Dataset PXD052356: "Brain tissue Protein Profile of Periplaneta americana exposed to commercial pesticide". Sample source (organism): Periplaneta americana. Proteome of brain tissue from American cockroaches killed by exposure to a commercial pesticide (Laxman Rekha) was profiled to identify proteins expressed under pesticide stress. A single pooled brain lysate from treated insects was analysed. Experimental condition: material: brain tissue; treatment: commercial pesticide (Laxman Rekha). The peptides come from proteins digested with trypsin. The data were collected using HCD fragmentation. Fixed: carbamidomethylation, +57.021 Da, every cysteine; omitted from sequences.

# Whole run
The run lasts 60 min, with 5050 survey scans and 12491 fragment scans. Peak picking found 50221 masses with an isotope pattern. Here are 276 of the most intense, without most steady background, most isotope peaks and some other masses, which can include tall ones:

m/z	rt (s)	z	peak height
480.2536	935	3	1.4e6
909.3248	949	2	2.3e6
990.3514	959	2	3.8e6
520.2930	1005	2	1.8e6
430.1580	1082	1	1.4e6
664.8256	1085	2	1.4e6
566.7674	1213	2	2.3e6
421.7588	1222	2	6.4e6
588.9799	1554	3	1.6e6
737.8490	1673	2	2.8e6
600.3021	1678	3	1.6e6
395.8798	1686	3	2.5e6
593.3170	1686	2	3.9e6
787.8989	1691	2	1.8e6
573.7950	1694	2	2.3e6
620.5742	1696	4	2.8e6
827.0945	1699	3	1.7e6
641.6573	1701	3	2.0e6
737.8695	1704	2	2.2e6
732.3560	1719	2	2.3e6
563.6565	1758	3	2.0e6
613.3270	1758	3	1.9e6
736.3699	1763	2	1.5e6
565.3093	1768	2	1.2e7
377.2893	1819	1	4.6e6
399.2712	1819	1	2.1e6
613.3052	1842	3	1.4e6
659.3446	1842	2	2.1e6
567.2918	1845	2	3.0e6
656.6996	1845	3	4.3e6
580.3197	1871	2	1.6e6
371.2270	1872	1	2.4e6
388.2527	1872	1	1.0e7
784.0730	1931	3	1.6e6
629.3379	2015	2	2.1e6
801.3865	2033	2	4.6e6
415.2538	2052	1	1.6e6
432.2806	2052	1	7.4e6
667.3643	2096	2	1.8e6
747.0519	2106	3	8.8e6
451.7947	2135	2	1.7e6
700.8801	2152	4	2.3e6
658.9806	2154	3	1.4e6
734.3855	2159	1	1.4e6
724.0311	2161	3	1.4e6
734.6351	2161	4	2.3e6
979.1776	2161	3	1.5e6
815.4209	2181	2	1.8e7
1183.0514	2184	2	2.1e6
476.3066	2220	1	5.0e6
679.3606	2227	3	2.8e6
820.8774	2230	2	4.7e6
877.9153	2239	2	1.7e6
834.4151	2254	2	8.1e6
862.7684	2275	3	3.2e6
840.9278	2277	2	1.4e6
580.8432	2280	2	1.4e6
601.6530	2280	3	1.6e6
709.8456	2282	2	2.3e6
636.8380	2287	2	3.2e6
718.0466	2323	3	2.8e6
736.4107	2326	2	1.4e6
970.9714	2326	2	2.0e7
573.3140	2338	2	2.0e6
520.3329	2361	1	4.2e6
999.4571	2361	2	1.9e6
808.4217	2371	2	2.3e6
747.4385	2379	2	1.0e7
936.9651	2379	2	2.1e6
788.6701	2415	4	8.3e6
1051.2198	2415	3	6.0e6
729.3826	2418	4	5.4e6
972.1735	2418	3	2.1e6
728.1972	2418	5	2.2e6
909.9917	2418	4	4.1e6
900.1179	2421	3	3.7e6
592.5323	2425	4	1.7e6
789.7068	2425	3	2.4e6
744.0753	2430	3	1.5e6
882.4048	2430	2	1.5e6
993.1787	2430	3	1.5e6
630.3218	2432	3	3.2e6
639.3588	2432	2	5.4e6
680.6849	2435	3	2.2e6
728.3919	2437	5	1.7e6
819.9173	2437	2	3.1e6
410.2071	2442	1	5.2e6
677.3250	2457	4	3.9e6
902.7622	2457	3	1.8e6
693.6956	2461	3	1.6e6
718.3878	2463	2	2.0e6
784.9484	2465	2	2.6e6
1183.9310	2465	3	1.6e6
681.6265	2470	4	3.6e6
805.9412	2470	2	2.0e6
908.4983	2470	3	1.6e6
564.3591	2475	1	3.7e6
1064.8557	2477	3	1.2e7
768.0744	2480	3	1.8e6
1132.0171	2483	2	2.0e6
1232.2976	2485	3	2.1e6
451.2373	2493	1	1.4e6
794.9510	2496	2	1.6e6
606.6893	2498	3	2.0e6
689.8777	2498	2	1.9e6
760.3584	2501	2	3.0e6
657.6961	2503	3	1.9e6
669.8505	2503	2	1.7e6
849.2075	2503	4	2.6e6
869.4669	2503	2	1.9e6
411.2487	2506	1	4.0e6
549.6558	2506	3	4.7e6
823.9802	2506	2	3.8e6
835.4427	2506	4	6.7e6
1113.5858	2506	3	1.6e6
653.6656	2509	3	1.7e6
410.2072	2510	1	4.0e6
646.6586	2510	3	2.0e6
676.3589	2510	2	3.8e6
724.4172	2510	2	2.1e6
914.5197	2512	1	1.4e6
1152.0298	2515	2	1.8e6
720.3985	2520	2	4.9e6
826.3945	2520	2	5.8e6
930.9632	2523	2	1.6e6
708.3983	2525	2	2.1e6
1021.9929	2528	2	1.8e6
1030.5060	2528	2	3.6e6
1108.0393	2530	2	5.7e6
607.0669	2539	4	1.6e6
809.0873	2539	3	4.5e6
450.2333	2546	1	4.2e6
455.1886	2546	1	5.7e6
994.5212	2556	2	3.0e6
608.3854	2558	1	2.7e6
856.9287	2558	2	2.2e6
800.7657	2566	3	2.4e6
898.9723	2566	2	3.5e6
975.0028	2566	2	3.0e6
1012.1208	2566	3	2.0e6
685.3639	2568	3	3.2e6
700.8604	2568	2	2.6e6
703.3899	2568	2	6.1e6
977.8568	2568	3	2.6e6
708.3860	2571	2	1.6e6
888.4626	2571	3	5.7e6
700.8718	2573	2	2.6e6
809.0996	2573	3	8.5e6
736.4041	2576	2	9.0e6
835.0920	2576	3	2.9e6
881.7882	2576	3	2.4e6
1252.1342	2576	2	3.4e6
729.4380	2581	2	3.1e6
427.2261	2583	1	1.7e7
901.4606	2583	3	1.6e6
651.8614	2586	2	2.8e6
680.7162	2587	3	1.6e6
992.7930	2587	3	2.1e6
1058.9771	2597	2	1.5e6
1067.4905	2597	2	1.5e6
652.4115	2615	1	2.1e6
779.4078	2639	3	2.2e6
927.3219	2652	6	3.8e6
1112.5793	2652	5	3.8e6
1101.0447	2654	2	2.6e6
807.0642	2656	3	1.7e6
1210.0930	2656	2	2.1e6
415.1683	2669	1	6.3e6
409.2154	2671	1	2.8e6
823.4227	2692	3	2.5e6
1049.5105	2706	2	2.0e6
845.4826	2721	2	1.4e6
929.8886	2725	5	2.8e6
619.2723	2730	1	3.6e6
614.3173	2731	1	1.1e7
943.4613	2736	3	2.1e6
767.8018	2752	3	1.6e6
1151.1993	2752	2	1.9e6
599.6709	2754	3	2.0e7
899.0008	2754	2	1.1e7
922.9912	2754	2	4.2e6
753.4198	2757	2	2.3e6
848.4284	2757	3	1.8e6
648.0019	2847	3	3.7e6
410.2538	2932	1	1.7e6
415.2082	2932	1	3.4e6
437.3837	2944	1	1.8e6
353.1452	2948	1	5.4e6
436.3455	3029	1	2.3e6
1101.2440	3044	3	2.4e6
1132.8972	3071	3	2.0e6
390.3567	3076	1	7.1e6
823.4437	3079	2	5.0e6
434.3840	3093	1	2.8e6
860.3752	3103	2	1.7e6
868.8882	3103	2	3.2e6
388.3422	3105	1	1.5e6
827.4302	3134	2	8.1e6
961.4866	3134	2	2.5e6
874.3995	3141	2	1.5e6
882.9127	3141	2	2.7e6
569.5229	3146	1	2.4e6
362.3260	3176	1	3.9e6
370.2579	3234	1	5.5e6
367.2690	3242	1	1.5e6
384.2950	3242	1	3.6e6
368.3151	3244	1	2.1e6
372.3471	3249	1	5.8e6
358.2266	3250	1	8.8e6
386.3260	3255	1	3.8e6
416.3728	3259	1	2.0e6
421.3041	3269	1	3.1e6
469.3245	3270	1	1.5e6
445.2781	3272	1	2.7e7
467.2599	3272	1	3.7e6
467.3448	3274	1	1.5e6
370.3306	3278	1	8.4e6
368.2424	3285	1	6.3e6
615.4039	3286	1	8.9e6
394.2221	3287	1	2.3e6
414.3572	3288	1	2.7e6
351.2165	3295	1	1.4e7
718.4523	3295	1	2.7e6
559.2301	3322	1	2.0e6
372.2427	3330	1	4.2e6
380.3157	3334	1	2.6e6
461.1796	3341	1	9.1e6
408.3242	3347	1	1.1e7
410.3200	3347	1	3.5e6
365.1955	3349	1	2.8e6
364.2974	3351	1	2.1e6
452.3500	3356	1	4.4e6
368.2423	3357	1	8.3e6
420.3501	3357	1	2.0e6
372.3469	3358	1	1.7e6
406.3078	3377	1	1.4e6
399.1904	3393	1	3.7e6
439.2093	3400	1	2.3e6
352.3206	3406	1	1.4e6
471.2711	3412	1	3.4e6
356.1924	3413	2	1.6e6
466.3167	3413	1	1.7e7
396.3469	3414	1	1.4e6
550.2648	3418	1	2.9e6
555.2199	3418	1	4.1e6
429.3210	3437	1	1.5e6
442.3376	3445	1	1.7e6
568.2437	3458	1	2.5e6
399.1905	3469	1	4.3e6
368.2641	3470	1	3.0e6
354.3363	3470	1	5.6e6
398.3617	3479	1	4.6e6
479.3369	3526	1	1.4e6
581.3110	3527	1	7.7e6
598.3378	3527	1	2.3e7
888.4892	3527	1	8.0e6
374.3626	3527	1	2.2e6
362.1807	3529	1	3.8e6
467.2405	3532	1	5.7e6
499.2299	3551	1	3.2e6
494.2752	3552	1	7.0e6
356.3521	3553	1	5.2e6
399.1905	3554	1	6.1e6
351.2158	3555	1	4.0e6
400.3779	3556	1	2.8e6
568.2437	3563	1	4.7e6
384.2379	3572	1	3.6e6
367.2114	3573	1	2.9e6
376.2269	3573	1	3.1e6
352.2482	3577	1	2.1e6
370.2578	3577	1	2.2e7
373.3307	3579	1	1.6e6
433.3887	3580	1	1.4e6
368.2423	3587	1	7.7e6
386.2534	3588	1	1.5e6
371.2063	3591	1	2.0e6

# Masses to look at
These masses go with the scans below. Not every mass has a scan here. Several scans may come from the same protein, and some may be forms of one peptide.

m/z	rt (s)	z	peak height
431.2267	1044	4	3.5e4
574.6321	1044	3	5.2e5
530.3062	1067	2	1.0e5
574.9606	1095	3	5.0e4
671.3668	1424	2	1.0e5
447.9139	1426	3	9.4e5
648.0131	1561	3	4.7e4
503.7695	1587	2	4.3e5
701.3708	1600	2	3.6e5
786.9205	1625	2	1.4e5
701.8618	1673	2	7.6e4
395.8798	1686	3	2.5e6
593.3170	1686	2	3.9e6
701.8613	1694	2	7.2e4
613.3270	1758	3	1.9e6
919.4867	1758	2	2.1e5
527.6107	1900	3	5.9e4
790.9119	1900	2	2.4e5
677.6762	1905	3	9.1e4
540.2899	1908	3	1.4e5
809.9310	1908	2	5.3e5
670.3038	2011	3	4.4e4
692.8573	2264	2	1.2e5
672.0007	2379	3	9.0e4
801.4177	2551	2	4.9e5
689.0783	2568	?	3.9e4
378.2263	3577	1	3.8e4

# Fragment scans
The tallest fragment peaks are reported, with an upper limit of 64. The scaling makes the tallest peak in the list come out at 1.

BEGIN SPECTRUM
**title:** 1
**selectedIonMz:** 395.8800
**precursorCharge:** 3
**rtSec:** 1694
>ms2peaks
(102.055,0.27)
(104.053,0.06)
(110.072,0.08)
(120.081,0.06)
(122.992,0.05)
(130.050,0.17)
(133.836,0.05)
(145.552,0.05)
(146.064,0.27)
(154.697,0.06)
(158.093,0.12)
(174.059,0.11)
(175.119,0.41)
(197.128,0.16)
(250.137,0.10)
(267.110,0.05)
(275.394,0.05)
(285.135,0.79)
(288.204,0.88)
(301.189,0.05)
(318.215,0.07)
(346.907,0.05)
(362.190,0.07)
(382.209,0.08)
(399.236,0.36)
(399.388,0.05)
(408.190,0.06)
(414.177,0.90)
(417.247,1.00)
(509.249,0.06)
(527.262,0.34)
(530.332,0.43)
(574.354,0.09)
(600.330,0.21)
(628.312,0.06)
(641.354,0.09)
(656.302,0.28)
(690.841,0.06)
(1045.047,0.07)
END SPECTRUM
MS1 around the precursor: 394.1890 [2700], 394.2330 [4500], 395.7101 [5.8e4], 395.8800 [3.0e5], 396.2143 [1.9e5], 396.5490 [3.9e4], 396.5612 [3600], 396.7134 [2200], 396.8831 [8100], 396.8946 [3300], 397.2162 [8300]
Candidate: FHELEIELR
Reliability: confident, 99%
Annotation: 102.055 (immonium E) | 110.072 (immonium H) | 120.081 (immonium F) | 158.093 (y1-NH3) | 175.119 (y1) | 267.110 (int(HE)) | 285.135 (b2) | 288.204 (y2) | 399.236 (y3-H2O) | 414.177 (b3) | 417.247 (y3) | 509.249 (b4-H2O) | 527.262 (b4) | 530.332 (y4) | 628.312 (a5) | 656.302 (b5)

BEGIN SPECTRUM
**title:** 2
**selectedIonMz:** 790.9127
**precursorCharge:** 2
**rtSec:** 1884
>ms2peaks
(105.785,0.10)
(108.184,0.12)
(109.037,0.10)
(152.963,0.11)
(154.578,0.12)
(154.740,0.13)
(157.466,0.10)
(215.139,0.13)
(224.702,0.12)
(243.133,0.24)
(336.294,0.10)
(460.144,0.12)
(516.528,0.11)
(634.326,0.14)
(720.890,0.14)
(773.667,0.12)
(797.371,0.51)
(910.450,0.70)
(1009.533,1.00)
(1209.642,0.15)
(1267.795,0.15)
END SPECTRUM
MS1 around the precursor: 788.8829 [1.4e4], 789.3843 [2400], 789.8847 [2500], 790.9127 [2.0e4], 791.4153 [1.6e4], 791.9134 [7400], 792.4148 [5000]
Candidate: LEETVVLYETTQR
Reliability: confident, 99%
Annotation: 215.139 (a2) | 243.133 (b2) | 634.326 (y5) | 797.371 (y6) | 910.450 (y7) | 1009.533 (y8) | 1209.642 (y10)

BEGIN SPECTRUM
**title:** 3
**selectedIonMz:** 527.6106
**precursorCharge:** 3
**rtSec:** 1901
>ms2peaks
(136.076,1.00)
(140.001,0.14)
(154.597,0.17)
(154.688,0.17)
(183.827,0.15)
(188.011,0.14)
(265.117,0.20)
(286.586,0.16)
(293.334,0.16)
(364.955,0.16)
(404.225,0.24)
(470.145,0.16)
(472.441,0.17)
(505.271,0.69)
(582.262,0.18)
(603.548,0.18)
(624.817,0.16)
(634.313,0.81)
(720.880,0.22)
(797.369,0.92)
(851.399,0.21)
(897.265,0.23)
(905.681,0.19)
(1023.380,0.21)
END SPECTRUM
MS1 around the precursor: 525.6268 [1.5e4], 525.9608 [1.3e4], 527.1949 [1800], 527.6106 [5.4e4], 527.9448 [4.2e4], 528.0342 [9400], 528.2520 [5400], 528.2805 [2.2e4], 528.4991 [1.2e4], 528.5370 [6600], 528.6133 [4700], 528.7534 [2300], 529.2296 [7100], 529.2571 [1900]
Candidate: LEETVVLYETTQR
Reliability: fairly confident, 90%
Annotation: 136.076 (immonium Y) | 404.225 (y3) | 505.271 (y4) | 634.313 (y5) | 797.369 (y6)

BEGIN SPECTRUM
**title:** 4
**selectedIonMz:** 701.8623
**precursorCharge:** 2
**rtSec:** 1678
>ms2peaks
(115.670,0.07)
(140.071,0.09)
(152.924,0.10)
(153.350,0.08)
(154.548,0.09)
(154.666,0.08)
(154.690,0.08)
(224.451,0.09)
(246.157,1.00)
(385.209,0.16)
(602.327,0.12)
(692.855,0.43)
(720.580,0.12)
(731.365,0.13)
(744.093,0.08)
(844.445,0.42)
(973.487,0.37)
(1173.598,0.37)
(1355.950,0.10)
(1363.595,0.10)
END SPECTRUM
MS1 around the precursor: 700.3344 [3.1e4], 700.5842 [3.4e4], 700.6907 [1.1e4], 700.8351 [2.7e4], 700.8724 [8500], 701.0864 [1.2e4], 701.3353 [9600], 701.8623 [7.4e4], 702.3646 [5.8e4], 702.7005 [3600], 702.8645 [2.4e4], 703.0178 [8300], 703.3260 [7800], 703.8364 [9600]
Candidate: QTSIEIEQLN(+0.98)AR
Reliability: confident, 98%
Annotation: 246.157 (y2) | 602.327 (y5) | 692.855 (precursor-H2O^2) | 731.365 (y6) | 844.445 (y7) | 973.487 (y8) | 1173.598 (y10)

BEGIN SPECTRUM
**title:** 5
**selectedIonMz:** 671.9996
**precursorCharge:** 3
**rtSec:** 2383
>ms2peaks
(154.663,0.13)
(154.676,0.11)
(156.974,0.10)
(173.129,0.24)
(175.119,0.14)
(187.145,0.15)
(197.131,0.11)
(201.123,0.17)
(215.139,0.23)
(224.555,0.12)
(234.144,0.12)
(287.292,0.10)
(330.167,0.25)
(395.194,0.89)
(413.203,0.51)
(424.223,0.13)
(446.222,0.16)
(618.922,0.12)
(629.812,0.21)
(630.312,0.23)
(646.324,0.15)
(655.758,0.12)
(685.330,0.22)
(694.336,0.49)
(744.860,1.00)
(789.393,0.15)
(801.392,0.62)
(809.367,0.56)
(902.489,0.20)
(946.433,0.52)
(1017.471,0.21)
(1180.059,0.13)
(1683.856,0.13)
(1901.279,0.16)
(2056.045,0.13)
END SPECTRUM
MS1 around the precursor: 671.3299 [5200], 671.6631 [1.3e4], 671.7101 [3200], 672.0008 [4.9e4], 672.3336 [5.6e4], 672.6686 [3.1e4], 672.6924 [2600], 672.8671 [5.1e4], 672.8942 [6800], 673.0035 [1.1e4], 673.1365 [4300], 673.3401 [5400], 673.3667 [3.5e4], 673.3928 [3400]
Candidate: (-17.03)-QSLTLTELQAHYDEVQR
Reliability: confident, 99%
Annotation: 173.129 (int(SL-CO)) | 175.119 (y1) | 187.145 (int(LT-CO)) | 201.123 (int(SL)) | 215.139 (int(LT)) | 395.194 (b4-H2O) | 413.203 (b4) | 629.812 (y10^2) | 630.312 (y10^2 M+1) | 646.324 (y5) | 685.330 (y11-H2O^2) | 694.336 (y11^2) | 744.860 (y12^2) | 801.392 (y13^2) | 809.367 (y6) | 946.433 (y7) | 1017.471 (y8)

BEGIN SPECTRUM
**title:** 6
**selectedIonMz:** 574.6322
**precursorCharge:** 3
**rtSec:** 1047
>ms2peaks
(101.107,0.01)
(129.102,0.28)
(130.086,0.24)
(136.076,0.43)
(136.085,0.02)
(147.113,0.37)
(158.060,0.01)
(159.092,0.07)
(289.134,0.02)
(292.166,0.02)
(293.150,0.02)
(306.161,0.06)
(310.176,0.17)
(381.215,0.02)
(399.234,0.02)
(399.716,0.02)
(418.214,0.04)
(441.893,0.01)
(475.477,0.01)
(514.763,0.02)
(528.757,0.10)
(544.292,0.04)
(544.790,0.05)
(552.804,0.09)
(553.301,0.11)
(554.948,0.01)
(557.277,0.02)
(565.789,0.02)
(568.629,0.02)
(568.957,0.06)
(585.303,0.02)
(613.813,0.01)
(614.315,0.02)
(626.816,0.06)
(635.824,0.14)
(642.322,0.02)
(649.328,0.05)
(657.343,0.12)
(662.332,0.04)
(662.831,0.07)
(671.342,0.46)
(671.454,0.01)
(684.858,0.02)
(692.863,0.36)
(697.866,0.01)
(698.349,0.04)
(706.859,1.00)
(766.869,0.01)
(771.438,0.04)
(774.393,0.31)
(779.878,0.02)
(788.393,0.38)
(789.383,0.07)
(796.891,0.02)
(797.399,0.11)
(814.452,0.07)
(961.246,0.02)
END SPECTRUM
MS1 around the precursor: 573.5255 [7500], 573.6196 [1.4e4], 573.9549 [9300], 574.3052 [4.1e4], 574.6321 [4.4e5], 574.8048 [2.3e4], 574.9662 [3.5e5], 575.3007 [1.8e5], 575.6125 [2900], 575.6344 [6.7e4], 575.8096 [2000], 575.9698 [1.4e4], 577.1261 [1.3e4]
Candidate: RLENEREELTAAYK
Reliability: confident, 99%
Annotation: 101.107 (immonium K) | 129.102 (y1-H2O) | 130.086 (y1-NH3) | 136.076 (immonium Y) | 147.113 (y1) | 292.166 (y2-H2O) | 293.150 (y2-NH3) | 310.176 (y2) | 381.215 (y3) | 399.234 (b3) | 399.716 (b6^2) | 441.893 (y11^3) | 528.757 (b8^2) | 553.301 (y5) | 568.629 (precursor-H2O^3) | 568.957 (precursor-NH3^3) | 585.303 (b9^2) | 626.816 (b10-H2O^2) | 635.824 (b10^2) | 642.322 (b5) | 662.332 (y11^2) | 662.831 (b11-NH3^2) | 671.342 (b11^2) | 697.866 (b12-H2O^2) | 698.349 (b12-NH3^2) | 706.859 (b12^2) | 774.393 (y13-H2O^2) | 779.878 (b13-NH3^2) | 788.393 (b13^2)

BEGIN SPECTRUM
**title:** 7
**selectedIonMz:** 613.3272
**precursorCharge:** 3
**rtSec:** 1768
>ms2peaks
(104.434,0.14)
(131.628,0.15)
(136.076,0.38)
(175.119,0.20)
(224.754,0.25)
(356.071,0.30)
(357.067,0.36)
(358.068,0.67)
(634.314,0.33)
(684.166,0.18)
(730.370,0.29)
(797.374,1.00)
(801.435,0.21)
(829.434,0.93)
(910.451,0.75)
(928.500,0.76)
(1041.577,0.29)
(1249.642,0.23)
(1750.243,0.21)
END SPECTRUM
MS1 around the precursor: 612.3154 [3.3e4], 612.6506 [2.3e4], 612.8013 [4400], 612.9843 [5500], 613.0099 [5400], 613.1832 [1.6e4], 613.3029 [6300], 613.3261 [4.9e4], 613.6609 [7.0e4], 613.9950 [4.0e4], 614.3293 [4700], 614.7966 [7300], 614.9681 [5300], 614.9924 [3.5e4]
Relative to scan 2, the neutral mass is about 257.15 Da heavier. Shared peaks include scan 2's y5, y6 and y7.
Candidate: TRLEETVVLYETTQR
Reliability: fairly confident, 90%
Annotation: 136.076 (immonium Y) | 175.119 (y1) | 634.314 (y5) | 730.370 (b6) | 797.374 (y6) | 801.435 (a7) | 829.434 (b7) | 910.451 (y7) | 928.500 (b8) | 1041.577 (b9)

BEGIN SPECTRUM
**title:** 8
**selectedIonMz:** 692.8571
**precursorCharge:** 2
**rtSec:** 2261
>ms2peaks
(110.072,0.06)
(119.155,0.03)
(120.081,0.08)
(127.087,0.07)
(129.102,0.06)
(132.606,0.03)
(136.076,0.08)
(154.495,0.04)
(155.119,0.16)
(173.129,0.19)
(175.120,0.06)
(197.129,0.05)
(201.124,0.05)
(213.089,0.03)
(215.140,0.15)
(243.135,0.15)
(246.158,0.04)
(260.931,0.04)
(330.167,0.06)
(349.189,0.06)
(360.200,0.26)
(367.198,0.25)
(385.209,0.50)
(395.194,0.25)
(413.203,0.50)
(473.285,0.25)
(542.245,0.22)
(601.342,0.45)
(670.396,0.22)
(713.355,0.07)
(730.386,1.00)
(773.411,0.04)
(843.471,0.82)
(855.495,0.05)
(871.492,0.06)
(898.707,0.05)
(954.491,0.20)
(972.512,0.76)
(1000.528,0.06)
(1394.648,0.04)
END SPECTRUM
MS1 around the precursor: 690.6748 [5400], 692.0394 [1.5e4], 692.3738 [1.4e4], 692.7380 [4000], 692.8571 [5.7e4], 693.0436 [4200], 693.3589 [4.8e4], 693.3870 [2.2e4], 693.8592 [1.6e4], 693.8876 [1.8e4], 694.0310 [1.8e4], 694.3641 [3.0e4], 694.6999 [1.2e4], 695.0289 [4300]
Candidate: (-17.03)-QTSIEIEQLNAR
Reliability: confident, 99%
Annotation: 173.129 (int(SI-CO)) | 175.120 (y1) | 201.124 (int(SI)) | 213.089 (b2) | 215.140 (int(IE-CO)) | 243.135 (int(IE)) | 246.158 (y2) | 330.167 (int(SIE)) | 360.200 (y3) | 385.209 (a4) | 395.194 (b4-H2O) | 413.203 (b4) | 473.285 (y4) | 542.245 (b5) | 601.342 (y5) | 713.355 (y6-NH3) | 730.386 (y6) | 843.471 (y7) | 954.491 (y8-H2O) | 972.512 (y8)

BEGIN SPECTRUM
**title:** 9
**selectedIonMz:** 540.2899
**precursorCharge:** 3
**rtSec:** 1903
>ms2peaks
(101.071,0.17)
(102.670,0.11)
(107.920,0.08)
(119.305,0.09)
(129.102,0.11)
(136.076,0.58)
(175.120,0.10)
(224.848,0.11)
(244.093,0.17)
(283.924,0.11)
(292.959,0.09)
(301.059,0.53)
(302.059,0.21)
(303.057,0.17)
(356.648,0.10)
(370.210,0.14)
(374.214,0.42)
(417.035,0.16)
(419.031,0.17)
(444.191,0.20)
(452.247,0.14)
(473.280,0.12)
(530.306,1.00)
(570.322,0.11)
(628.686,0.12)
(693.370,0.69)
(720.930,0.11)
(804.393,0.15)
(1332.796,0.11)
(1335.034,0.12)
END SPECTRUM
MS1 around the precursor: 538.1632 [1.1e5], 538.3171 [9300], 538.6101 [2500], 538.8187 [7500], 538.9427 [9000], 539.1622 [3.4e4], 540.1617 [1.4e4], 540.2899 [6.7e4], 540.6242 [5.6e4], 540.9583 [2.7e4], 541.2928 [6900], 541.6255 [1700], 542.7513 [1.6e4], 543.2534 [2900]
Candidate: QLQVTLDQYGVAQR
Reliability: confident, 99%
Annotation: 101.071 (a1) | 136.076 (immonium Y) | 175.120 (y1) | 244.093 (int(DQ)) | 370.210 (b3) | 374.214 (y3) | 452.247 (b4-NH3) | 473.280 (y4) | 530.306 (y5) | 570.322 (b5) | 693.370 (y6)

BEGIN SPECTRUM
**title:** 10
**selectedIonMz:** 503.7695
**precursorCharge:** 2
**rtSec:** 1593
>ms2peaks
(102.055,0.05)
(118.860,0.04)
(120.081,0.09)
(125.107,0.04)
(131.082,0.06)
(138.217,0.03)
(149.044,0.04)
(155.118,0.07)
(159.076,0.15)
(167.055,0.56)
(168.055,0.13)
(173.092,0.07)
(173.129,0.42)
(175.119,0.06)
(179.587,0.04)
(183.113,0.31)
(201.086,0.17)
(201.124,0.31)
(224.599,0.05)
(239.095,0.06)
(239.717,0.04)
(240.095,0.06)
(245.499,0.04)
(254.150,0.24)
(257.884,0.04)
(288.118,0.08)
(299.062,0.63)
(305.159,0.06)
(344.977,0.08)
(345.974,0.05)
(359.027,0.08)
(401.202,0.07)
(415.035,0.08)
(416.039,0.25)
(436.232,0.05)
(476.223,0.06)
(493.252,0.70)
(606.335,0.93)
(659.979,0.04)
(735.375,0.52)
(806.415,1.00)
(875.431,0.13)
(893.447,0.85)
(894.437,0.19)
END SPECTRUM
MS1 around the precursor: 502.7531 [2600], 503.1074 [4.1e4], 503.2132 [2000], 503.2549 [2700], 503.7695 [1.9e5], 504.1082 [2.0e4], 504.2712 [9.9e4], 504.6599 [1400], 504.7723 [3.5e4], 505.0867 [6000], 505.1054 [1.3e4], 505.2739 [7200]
Candidate: LSAELGNFR
Reliability: confident, 99%
Annotation: 102.055 (immonium E) | 120.081 (immonium F) | 131.082 (int(SA-CO)) | 159.076 (int(SA)) | 173.092 (int(AE-CO)) | 173.129 (a2) | 175.119 (y1) | 183.113 (b2-H2O) | 201.086 (int(AE)) | 201.124 (b2) | 254.150 (b3-H2O) | 288.118 (int(SAE)) | 305.159 (y2-NH3) | 401.202 (b4) | 436.232 (y3) | 476.223 (y4-NH3) | 493.252 (y4) | 606.335 (y5) | 735.375 (y6) | 806.415 (y7) | 875.431 (y8-H2O) | 893.447 (y8)

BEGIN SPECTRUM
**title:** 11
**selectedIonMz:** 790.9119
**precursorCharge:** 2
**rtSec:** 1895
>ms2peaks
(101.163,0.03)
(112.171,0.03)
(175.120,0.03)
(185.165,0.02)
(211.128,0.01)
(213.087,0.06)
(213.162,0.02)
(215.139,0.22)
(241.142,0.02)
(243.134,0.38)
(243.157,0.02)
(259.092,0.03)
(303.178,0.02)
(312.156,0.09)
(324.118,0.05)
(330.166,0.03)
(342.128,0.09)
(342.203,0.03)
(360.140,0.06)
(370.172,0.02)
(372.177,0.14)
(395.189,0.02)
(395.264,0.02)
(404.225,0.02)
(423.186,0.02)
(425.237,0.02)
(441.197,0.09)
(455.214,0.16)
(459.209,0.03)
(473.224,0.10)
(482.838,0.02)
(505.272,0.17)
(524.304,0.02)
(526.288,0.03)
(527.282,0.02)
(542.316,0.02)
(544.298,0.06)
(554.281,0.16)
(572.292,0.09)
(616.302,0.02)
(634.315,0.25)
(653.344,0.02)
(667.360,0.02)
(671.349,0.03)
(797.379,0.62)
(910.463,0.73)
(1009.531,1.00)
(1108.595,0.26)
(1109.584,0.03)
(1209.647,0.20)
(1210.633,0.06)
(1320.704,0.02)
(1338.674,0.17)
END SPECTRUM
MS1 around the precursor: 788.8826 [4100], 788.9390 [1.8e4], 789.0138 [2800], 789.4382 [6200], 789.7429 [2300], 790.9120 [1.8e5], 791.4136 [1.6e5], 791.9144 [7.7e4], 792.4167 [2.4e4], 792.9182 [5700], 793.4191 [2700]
The same neutral mass as scan 3, at another charge and at about the same time. Shared peaks include that scan's y3, y4, y5 and y6.
Candidate: LEETVVLYETTQR
Reliability: confident, 99%
Annotation: 175.120 (y1) | 185.165 (int(VL-CO)) | 213.162 (int(VL)) | 215.139 (a2) | 243.134 (b2) | 259.092 (int(EE)) | 303.178 (y2) | 312.156 (int(ETV-H2O)) | 330.166 (int(ETV)) | 342.128 (int(EET-H2O)) | 360.140 (int(EET)) | 372.177 (b3) | 404.225 (y3) | 455.214 (b4-H2O) | 459.209 (int(EETV)) | 473.224 (b4) | 505.272 (y4) | 544.298 (a5) | 554.281 (b5-H2O) | 572.292 (b5) | 616.302 (y5-H2O) | 634.315 (y5) | 653.344 (b6-H2O) | 797.379 (y6) | 910.463 (y7) | 1009.531 (y8) | 1108.595 (y9) | 1209.647 (y10)

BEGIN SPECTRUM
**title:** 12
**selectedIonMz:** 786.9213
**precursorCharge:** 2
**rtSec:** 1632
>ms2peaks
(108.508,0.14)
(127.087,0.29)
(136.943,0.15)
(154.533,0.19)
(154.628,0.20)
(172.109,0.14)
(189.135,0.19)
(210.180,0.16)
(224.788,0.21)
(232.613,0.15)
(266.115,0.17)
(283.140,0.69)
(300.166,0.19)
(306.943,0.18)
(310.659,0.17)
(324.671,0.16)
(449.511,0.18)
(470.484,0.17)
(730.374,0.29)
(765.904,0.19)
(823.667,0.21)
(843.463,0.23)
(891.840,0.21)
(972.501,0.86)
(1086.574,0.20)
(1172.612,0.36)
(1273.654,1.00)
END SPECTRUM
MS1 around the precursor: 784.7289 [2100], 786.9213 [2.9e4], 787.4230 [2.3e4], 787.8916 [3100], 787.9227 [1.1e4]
Candidate: K(+43.01)QTSIEIEQLNAR
Reliability: fairly confident, 85%
Annotation: 283.140 (b2-NH3) | 300.166 (b2) | 730.374 (b6) | 843.463 (b7) | 972.501 (b8) | 1172.612 (y10) | 1273.654 (y11)

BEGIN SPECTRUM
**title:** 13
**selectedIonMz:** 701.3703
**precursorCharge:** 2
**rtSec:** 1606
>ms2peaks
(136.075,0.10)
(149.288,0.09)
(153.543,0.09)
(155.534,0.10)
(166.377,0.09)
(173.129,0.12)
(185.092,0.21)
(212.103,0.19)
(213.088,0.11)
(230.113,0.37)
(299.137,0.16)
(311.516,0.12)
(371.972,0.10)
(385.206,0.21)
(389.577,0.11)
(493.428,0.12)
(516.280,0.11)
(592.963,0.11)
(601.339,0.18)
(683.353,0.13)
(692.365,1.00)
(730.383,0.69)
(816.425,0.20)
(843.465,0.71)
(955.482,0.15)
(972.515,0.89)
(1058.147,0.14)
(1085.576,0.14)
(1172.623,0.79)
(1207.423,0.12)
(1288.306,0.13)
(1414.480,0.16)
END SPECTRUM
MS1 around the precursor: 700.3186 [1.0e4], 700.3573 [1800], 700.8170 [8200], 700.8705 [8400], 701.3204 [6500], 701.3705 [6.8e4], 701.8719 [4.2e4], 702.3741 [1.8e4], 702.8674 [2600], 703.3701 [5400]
Against scan 4, this peptide measures about 0.98 Da lighter. Shifted by that mass: scan 4's y5 to 601.339, y6 to 730.383, y7 to 843.465, y8 to 972.515, y10 to 1172.623.
Candidate: QTSIEIEQLNAR
Reliability: confident, 99%
Annotation: 212.103 (b2-H2O) | 213.088 (b2-NH3) | 230.113 (b2) | 299.137 (b3-H2O) | 601.339 (y5) | 692.365 (precursor-H2O^2) | 730.383 (y6) | 843.465 (y7) | 955.482 (y8-NH3) | 972.515 (y8) | 1172.623 (y10)

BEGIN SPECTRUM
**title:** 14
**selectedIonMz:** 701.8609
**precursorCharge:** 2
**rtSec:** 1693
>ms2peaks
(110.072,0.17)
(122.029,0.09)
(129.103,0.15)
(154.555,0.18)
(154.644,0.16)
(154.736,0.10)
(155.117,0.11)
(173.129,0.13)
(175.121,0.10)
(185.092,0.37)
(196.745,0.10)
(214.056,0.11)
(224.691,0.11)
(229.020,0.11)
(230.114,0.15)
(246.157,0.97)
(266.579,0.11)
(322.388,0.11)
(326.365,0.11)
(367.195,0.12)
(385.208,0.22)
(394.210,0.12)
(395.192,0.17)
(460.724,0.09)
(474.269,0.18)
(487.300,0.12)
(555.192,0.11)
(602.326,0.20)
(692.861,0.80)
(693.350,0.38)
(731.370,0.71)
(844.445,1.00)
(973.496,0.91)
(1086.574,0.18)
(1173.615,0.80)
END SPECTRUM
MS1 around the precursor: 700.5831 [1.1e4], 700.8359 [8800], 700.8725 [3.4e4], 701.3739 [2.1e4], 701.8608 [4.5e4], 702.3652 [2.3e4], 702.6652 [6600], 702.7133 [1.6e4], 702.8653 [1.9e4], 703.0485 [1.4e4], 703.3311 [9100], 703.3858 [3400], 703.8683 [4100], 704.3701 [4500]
Same precursor as scan 4 and at about the same time. The peaks in common include that scan's y2, y5, y6, y7, y8 and y10.
Candidate: QTSIEIEQLN(+0.98)AR
Reliability: confident, 99%
Annotation: 175.121 (y1) | 230.114 (b2) | 246.157 (y2) | 474.269 (y4) | 602.326 (y5) | 692.861 (precursor-H2O^2) | 693.350 (precursor-NH3^2) | 731.370 (y6) | 844.445 (y7) | 973.496 (y8) | 1086.574 (y9) | 1173.615 (y10)

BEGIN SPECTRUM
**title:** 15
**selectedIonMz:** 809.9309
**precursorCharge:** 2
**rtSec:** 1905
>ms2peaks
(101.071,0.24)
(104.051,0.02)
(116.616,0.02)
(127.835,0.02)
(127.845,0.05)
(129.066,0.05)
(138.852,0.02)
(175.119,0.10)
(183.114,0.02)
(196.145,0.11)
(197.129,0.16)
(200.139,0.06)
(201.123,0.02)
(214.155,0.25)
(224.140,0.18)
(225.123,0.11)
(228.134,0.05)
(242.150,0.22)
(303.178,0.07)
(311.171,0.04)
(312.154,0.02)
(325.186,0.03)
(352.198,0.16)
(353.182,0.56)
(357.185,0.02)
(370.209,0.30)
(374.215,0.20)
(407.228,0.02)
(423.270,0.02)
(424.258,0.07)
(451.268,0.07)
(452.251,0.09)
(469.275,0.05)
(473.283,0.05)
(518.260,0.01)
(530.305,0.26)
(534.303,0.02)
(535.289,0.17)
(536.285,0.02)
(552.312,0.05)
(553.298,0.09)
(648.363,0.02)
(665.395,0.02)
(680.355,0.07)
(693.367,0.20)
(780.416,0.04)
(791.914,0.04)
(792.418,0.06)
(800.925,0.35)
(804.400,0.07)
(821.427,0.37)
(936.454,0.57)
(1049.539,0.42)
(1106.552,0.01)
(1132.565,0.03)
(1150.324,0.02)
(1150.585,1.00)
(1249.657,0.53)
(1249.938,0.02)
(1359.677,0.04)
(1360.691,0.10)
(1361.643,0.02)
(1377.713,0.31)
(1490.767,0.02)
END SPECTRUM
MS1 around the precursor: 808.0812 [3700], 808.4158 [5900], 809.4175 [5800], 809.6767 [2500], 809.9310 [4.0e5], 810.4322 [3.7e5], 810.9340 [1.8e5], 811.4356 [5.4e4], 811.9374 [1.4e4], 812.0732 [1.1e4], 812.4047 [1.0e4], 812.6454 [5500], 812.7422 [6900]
Same neutral mass as scan 9, in a different charge state and at about the same time. Shared peaks include that scan's b3, y1, y3, y4, y5 and y6.
Candidate: QLQVTLDQYGVAQR
Reliability: confident, 99%
Annotation: 101.071 (a1) | 175.119 (y1) | 183.114 (int(VT-H2O)) | 200.139 (int(QV-CO)) | 201.123 (int(VT)) | 214.155 (a2) | 224.140 (b2-H2O) | 225.123 (b2-NH3) | 228.134 (int(QV)) | 242.150 (b2) | 303.178 (y2) | 352.198 (b3-H2O) | 353.182 (b3-NH3) | 357.185 (y3-NH3) | 370.209 (b3) | 374.215 (y3) | 451.268 (b4-H2O) | 452.251 (b4-NH3) | 469.275 (b4) | 473.283 (y4) | 530.305 (y5) | 552.312 (b5-H2O) | 553.298 (b5-NH3) | 665.395 (b6-H2O) | 680.355 (y12-H2O^2) | 693.367 (y6) | 800.925 (precursor-H2O^2) | 804.400 (y7-NH3) | 821.427 (y7) | 936.454 (y8) | 1049.539 (y9) | 1132.565 (y10-H2O) | 1150.585 (y10) | 1249.657 (y11) | 1360.691 (y12-NH3) | 1377.713 (y12)

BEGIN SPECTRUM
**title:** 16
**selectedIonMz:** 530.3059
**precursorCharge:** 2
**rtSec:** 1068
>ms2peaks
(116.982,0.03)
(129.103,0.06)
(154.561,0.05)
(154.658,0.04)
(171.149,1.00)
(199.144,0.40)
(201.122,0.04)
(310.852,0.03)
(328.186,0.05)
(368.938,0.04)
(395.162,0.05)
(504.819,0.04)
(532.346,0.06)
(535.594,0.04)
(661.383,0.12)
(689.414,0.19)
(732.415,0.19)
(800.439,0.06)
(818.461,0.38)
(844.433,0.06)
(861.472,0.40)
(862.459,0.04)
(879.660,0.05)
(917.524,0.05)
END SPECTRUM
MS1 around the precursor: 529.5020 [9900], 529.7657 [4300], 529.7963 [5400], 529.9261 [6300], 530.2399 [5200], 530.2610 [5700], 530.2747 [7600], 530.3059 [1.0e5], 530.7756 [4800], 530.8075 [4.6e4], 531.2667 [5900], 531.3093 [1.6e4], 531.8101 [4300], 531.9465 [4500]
Candidate: VVEAETK(+43.01)LK
Reliability: fairly confident, 85%
Annotation: 129.103 (y1-H2O) | 171.149 (a2) | 199.144 (b2) | 328.186 (b3) | 532.346 (y4) | 661.383 (y5) | 732.415 (y6) | 844.433 (y7-NH3) | 861.472 (y7)

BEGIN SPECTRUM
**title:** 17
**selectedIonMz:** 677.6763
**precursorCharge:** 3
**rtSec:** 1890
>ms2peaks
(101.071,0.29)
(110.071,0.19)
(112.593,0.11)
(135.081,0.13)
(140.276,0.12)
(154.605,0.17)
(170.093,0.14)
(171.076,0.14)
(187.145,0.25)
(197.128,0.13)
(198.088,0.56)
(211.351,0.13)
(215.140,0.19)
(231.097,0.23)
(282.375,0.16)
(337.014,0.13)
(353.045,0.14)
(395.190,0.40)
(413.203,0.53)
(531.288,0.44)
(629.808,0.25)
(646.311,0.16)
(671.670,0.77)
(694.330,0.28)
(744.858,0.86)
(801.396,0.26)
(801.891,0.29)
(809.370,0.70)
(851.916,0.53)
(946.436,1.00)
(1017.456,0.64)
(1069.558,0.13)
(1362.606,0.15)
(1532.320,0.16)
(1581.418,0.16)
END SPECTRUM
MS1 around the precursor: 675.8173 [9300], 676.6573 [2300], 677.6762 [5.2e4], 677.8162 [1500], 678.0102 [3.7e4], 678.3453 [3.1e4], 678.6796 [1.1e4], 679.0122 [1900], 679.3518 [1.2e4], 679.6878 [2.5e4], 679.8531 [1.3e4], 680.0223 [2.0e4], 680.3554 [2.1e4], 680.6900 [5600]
Relative to scan 5, this peptide measures about 17.03 Da heavier. Recurring here: scan 5's y5, y6, y7, y8, y10^2, y11^2, y12^2 and y13^2.
Candidate: QSLTLTELQAHYDEVQR
Reliability: confident, 99%
Annotation: 101.071 (a1) | 110.071 (immonium H) | 187.145 (int(LT-CO)) | 197.128 (int(LT-H2O)) | 198.088 (b2-H2O) | 215.140 (int(LT)) | 231.097 (int(TE)) | 413.203 (b4-NH3) | 531.288 (y4) | 629.808 (y10^2) | 646.311 (y5) | 671.670 (precursor-H2O^3) | 694.330 (y11^2) | 744.858 (y12^2) | 801.396 (y13^2) | 801.891 (y13^2 M+1) | 809.370 (y6) | 851.916 (y14^2) | 946.436 (y7) | 1017.456 (y8)

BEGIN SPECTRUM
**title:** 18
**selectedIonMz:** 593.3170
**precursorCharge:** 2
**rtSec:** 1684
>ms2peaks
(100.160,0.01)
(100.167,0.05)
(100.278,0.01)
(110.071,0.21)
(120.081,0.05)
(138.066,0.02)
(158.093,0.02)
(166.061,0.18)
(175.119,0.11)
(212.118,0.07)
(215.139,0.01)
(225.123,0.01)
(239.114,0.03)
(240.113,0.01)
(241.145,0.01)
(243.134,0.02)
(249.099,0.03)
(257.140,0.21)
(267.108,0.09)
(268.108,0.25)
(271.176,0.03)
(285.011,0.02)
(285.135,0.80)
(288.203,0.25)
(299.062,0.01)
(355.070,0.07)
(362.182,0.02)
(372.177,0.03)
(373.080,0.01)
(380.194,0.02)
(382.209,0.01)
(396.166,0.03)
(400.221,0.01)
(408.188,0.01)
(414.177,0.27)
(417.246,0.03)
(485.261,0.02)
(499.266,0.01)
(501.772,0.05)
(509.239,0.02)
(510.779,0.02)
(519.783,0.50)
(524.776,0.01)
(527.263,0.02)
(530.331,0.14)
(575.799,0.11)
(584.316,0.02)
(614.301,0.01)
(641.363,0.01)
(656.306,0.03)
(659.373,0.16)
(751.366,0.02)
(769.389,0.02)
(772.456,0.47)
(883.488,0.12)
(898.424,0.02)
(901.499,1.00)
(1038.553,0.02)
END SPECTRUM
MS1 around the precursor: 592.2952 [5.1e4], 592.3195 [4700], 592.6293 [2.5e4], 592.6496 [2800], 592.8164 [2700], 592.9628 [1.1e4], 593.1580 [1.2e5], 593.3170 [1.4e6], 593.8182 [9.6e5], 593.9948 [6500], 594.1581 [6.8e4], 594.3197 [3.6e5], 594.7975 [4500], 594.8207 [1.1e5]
Same neutral mass as scan 1, in a different charge state and at about the same time. Shared peaks include scan 1's b2, b3, b4, b5, y1, y2, y3 and y4.
Candidate: FHELEIELR
Reliability: confident, 99%
Annotation: 110.071 (immonium H) | 120.081 (immonium F) | 158.093 (y1-NH3) | 175.119 (y1) | 215.139 (int(EL-CO)) | 225.123 (int(EL-H2O)) | 239.114 (int(HE-CO)) | 243.134 (int(EL)) | 249.099 (int(HE-H2O)) | 257.140 (a2) | 267.108 (int(HE)) | 271.176 (y2-NH3) | 285.135 (b2) | 288.203 (y2) | 362.182 (int(HEL-H2O)) | 372.177 (int(ELE)) | 380.194 (int(HEL)) | 396.166 (b3-H2O) | 400.221 (y3-NH3) | 414.177 (b3) | 417.246 (y3) | 485.261 (int(ELEI)) | 499.266 (a4) | 509.239 (int(HELE)) | 510.779 (y8-H2O^2) | 519.783 (y8^2) | 527.263 (b4) | 530.331 (y4) | 584.316 (precursor-H2O^2) | 641.363 (y5-H2O) | 656.306 (b5) | 659.373 (y5) | 769.389 (b6) | 772.456 (y6) | 883.488 (y7-H2O) | 898.424 (b7) | 901.499 (y7) | 1038.553 (y8)

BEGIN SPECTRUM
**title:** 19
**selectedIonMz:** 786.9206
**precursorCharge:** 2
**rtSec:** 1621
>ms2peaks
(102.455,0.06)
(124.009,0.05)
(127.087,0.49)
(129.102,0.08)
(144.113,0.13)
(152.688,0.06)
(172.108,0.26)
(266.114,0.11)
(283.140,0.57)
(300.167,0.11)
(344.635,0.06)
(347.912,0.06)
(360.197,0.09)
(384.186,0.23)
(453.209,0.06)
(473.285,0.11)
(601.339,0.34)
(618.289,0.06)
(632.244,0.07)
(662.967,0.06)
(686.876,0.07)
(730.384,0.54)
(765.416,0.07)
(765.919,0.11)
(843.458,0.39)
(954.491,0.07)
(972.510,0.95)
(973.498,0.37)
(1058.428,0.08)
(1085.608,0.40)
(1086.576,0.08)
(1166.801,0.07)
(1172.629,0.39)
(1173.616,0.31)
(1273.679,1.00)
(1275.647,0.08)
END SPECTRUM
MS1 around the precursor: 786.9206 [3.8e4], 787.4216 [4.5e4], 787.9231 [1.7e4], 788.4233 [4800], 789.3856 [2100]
Same precursor as scan 12 and at about the same time. The peaks in common include that scan's b2, b6, b7, b8, y10 and y11.
Candidate: K(+43.01)QTSIEIEQLNAR
Reliability: leaning, 65%
Runners-up: (+43.01)-KQTSIEIEQLNAR (doubtful, 20%)
The doubt is over which residue is modified.
Annotation, assuming the first: 144.113 (a1) | 283.140 (b2-NH3) | 300.167 (b2) | 360.197 (y3) | 384.186 (b3-NH3) | 473.285 (y4) | 601.339 (b5) | 730.384 (b6) | 843.458 (b7) | 954.491 (b8-H2O) | 972.510 (b8) | 1085.608 (y9) | 1172.629 (y10) | 1273.679 (y11)

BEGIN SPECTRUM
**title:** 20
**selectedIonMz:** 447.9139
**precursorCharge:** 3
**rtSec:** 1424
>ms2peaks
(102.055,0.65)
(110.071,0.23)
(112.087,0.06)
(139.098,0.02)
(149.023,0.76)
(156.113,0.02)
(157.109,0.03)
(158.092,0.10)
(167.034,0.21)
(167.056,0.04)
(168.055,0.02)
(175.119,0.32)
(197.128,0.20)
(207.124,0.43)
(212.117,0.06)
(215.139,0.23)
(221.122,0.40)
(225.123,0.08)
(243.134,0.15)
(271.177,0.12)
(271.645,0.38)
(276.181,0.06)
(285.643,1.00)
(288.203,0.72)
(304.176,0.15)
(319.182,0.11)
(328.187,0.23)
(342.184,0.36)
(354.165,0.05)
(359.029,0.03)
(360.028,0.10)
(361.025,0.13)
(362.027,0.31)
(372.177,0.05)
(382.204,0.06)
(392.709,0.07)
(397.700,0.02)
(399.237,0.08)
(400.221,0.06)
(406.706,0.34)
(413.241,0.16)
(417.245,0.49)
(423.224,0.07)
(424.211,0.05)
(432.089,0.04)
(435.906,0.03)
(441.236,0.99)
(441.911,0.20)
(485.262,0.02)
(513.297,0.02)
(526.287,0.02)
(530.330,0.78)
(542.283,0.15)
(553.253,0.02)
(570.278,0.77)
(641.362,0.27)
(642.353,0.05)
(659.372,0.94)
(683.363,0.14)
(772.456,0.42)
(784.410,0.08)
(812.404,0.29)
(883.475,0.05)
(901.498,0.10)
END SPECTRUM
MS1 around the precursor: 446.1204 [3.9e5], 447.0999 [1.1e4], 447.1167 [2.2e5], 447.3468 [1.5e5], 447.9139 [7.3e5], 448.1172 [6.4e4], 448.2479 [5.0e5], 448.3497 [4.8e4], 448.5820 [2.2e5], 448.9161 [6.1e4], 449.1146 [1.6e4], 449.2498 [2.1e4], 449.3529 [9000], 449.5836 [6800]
Relative to scan 18, this peptide measures about 156.10 Da heavier. Recurring here: that scan's y1, y2, y3, y4, y5, y6 and y7. Shifted by that mass: scan 18's b2 to 441.236 (b3 here), b3 to 570.278 (b4 here), b4 to 683.363 (b5 here), b5 to 812.404 (b6 here).
Candidate: RFHELEIELR
Reliability: confident, 99%
Annotation: 102.055 (immonium E) | 110.071 (immonium H) | 112.087 (immonium R-NH3) | 157.109 (y1-H2O) | 158.092 (y1-NH3) | 175.119 (y1) | 212.117 (b3-H2O^2) | 215.139 (int(EL-CO)) | 221.122 (b3^2) | 225.123 (int(EL-H2O)) | 243.134 (int(EL)) | 271.177 (y2-NH3) | 276.181 (a2) | 285.643 (b4^2) | 288.203 (y2) | 304.176 (b2) | 342.184 (b5^2) | 354.165 (int(ELE-H2O)) | 372.177 (int(ELE)) | 397.700 (b6-H2O^2) | 399.237 (y3-H2O) | 400.221 (y3-NH3) | 406.706 (b6^2) | 413.241 (a3) | 417.245 (y3) | 423.224 (b3-H2O) | 424.211 (b3-NH3) | 441.236 (b3) | 441.911 (precursor-H2O^3) | 485.262 (int(ELEI)) | 530.330 (y4) | 542.283 (a4) | 553.253 (b4-NH3) | 570.278 (b4) | 641.362 (y5-H2O) | 659.372 (y5) | 683.363 (b5) | 772.456 (y6) | 784.410 (a6) | 812.404 (b6) | 901.498 (y7)

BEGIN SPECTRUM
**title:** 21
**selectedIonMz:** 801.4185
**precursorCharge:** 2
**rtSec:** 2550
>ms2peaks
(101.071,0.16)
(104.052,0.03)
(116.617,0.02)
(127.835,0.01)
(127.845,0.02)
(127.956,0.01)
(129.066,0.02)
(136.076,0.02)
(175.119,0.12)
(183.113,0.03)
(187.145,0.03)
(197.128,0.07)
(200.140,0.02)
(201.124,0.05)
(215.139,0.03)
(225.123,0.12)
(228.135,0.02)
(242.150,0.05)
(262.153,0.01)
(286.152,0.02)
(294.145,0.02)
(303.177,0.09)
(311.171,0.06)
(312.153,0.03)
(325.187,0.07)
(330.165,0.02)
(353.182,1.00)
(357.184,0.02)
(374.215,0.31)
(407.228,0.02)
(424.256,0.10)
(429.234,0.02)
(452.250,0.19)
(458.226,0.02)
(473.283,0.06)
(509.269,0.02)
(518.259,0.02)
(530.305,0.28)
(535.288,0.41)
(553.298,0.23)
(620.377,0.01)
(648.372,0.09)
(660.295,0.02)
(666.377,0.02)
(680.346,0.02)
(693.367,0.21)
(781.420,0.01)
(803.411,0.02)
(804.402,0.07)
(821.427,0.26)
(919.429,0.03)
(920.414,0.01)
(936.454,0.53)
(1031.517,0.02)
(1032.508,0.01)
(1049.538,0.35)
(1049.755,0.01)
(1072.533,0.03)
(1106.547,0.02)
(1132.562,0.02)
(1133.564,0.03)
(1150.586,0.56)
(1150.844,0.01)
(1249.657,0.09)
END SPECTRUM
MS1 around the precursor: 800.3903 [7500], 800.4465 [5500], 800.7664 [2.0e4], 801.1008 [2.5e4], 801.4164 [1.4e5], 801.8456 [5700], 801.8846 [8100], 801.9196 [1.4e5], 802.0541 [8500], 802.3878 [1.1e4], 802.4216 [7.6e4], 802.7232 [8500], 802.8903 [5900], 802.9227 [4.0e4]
Compared with scan 15, this peptide measures about 17.02 Da lighter. The peaks in common include scan 15's y4, y5, y6, y7, y8, y9, y10 and y11. Moved by the same mass: that scan's b2 to 225.123, b3 to 353.182, b4 to 452.250.
Candidate: (-17.03)-QLQVTLDQYGVAQR
Reliability: confident, 99%
Annotation: 101.071 (immonium Q) | 136.076 (immonium Y) | 175.119 (y1) | 183.113 (int(VT-H2O)) | 187.145 (int(TL-CO)) | 197.128 (a2) | 200.140 (int(QV-CO)) | 201.124 (int(VT)) | 215.139 (int(TL)) | 225.123 (b2) | 228.135 (int(QV)) | 242.150 (int(LQ)) | 286.152 (y2-NH3) | 303.177 (y2) | 312.153 (int(TLD-H2O)) | 325.187 (a3) | 330.165 (int(TLD)) | 353.182 (b3) | 357.184 (y3-NH3) | 374.215 (y3) | 424.256 (a4) | 429.234 (int(VTLD)) | 452.250 (b4) | 458.226 (int(TLDQ)) | 473.283 (y4) | 530.305 (y5) | 535.288 (b5-H2O) | 553.298 (b5) | 648.372 (b6-H2O) | 666.377 (b6) | 693.367 (y6) | 804.402 (y7-NH3) | 821.427 (y7) | 919.429 (y8-NH3) | 936.454 (y8) | 1032.508 (y9-NH3) | 1049.538 (y9) | 1072.533 (b9) | 1133.564 (y10-NH3) | 1150.586 (y10) | 1249.657 (y11)

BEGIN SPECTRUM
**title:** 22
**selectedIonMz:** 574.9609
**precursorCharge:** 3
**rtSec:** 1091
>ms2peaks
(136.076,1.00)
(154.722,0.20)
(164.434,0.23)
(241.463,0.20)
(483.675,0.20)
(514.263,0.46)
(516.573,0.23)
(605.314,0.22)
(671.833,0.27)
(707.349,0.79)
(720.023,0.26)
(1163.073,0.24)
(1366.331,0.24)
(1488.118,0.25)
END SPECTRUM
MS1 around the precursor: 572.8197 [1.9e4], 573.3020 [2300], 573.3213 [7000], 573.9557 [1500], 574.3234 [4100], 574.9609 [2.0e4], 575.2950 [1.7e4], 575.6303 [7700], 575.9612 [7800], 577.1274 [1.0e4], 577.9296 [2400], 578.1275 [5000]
Candidate: RLEN(+0.98)EREELTAAYK
Reliability: tentative, 60%
Annotation: 136.076 (immonium Y) | 514.263 (b4) | 605.314 (y10^2) | 671.833 (b11^2) | 707.349 (b12^2)

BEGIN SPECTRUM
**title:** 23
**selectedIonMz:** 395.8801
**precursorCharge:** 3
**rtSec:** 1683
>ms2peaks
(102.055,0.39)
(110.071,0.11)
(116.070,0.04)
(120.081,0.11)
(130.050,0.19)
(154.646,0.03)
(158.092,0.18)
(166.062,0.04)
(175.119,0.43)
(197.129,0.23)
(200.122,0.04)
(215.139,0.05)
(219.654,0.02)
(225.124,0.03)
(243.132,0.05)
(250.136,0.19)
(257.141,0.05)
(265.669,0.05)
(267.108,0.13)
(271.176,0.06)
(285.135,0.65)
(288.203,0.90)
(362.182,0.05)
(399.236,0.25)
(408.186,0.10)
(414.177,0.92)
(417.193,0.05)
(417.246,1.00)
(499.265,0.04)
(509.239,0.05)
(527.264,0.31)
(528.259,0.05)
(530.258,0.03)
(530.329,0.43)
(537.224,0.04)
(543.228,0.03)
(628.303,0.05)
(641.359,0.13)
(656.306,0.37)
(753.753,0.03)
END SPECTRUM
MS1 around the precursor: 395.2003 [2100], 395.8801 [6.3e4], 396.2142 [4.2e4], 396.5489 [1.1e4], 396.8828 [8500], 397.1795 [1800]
Same precursor as scan 1 and at about the same time. Recurring here: that scan's b2, b3, b4, b5, y1, y2, y3 and y4.
Candidate: FHELEIELR
Reliability: confident, 99%
Annotation: 102.055 (immonium E) | 110.071 (immonium H) | 120.081 (immonium F) | 158.092 (y1-NH3) | 175.119 (y1) | 200.122 (y3-H2O^2) | 215.139 (int(EL-CO)) | 225.124 (int(EL-H2O)) | 243.132 (int(EL)) | 257.141 (a2) | 265.669 (y4^2) | 267.108 (int(HE)) | 271.176 (y2-NH3) | 285.135 (b2) | 288.203 (y2) | 399.236 (y3-H2O) | 414.177 (b3) | 417.246 (y3) | 499.265 (a4) | 509.239 (int(HELE)) | 527.264 (b4) | 530.329 (y4) | 641.359 (y5-H2O) | 656.306 (b5)

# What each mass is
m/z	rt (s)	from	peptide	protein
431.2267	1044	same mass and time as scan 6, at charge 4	RLENEREELTAAYK	Paramyosin (A0A2P0XJ16)
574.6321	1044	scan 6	RLENEREELTAAYK	Paramyosin (A0A2P0XJ16)
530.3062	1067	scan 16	VVEAETK(+43.01)LK	Paramyosin (A0A2P0XJ16)
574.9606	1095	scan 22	RLEN(+0.98)EREELTAAYK (uncertain)	Paramyosin (A0A2P0XJ16), if the peptide is right
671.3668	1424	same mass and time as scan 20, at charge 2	RFHELEIELR	Paramyosin (A0A2P0XJ16)
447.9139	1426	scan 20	RFHELEIELR	Paramyosin (A0A2P0XJ16)
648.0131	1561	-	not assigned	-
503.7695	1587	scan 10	LSAELGNFR	Paramyosin (A0A2P0XJ16)
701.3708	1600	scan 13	QTSIEIEQLNAR	Paramyosin (A0A2P0XJ16)
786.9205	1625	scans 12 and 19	K(+43.01)QTSIEIEQLNAR	Paramyosin (A0A2P0XJ16)
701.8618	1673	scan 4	QTSIEIEQLN(+0.98)AR	Paramyosin (A0A2P0XJ16)
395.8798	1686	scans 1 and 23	FHELEIELR	Paramyosin (A0A2P0XJ16)
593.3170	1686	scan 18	FHELEIELR	Paramyosin (A0A2P0XJ16)
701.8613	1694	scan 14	QTSIEIEQLN(+0.98)AR	Paramyosin (A0A2P0XJ16)
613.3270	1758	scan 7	TRLEETVVLYETTQR	Paramyosin (A0A2P0XJ16)
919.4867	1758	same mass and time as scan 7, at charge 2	TRLEETVVLYETTQR	Paramyosin (A0A2P0XJ16)
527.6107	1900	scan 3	LEETVVLYETTQR	Paramyosin (A0A2P0XJ16)
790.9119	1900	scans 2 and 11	LEETVVLYETTQR	Paramyosin (A0A2P0XJ16)
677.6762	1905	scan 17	QSLTLTELQAHYDEVQR	Paramyosin (A0A2P0XJ16)
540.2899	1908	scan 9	QLQVTLDQYGVAQR	Paramyosin (A0A2P0XJ16)
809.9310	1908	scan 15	QLQVTLDQYGVAQR	Paramyosin (A0A2P0XJ16)
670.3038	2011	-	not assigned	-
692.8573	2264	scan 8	(-17.03)-QTSIEIEQLNAR	Paramyosin (A0A2P0XJ16)
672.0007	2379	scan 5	(-17.03)-QSLTLTELQAHYDEVQR	Paramyosin (A0A2P0XJ16)
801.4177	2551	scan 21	(-17.03)-QLQVTLDQYGVAQR	Paramyosin (A0A2P0XJ16)
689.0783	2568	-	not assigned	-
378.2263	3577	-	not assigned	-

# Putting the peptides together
- Scans 1, 2, 3, 4, 5, 6, 7, 8, 9, 10, 11, 12, 13, 14, 15, 16, 17, 18, 19, 20, 21 and 23: 11 peptides of Paramyosin (A0A2P0XJ16). These scans cover residues 385-399, 449-472, 488-496, 515-536 and 574-604 of its 882 residues. Scan 22 may belong here too.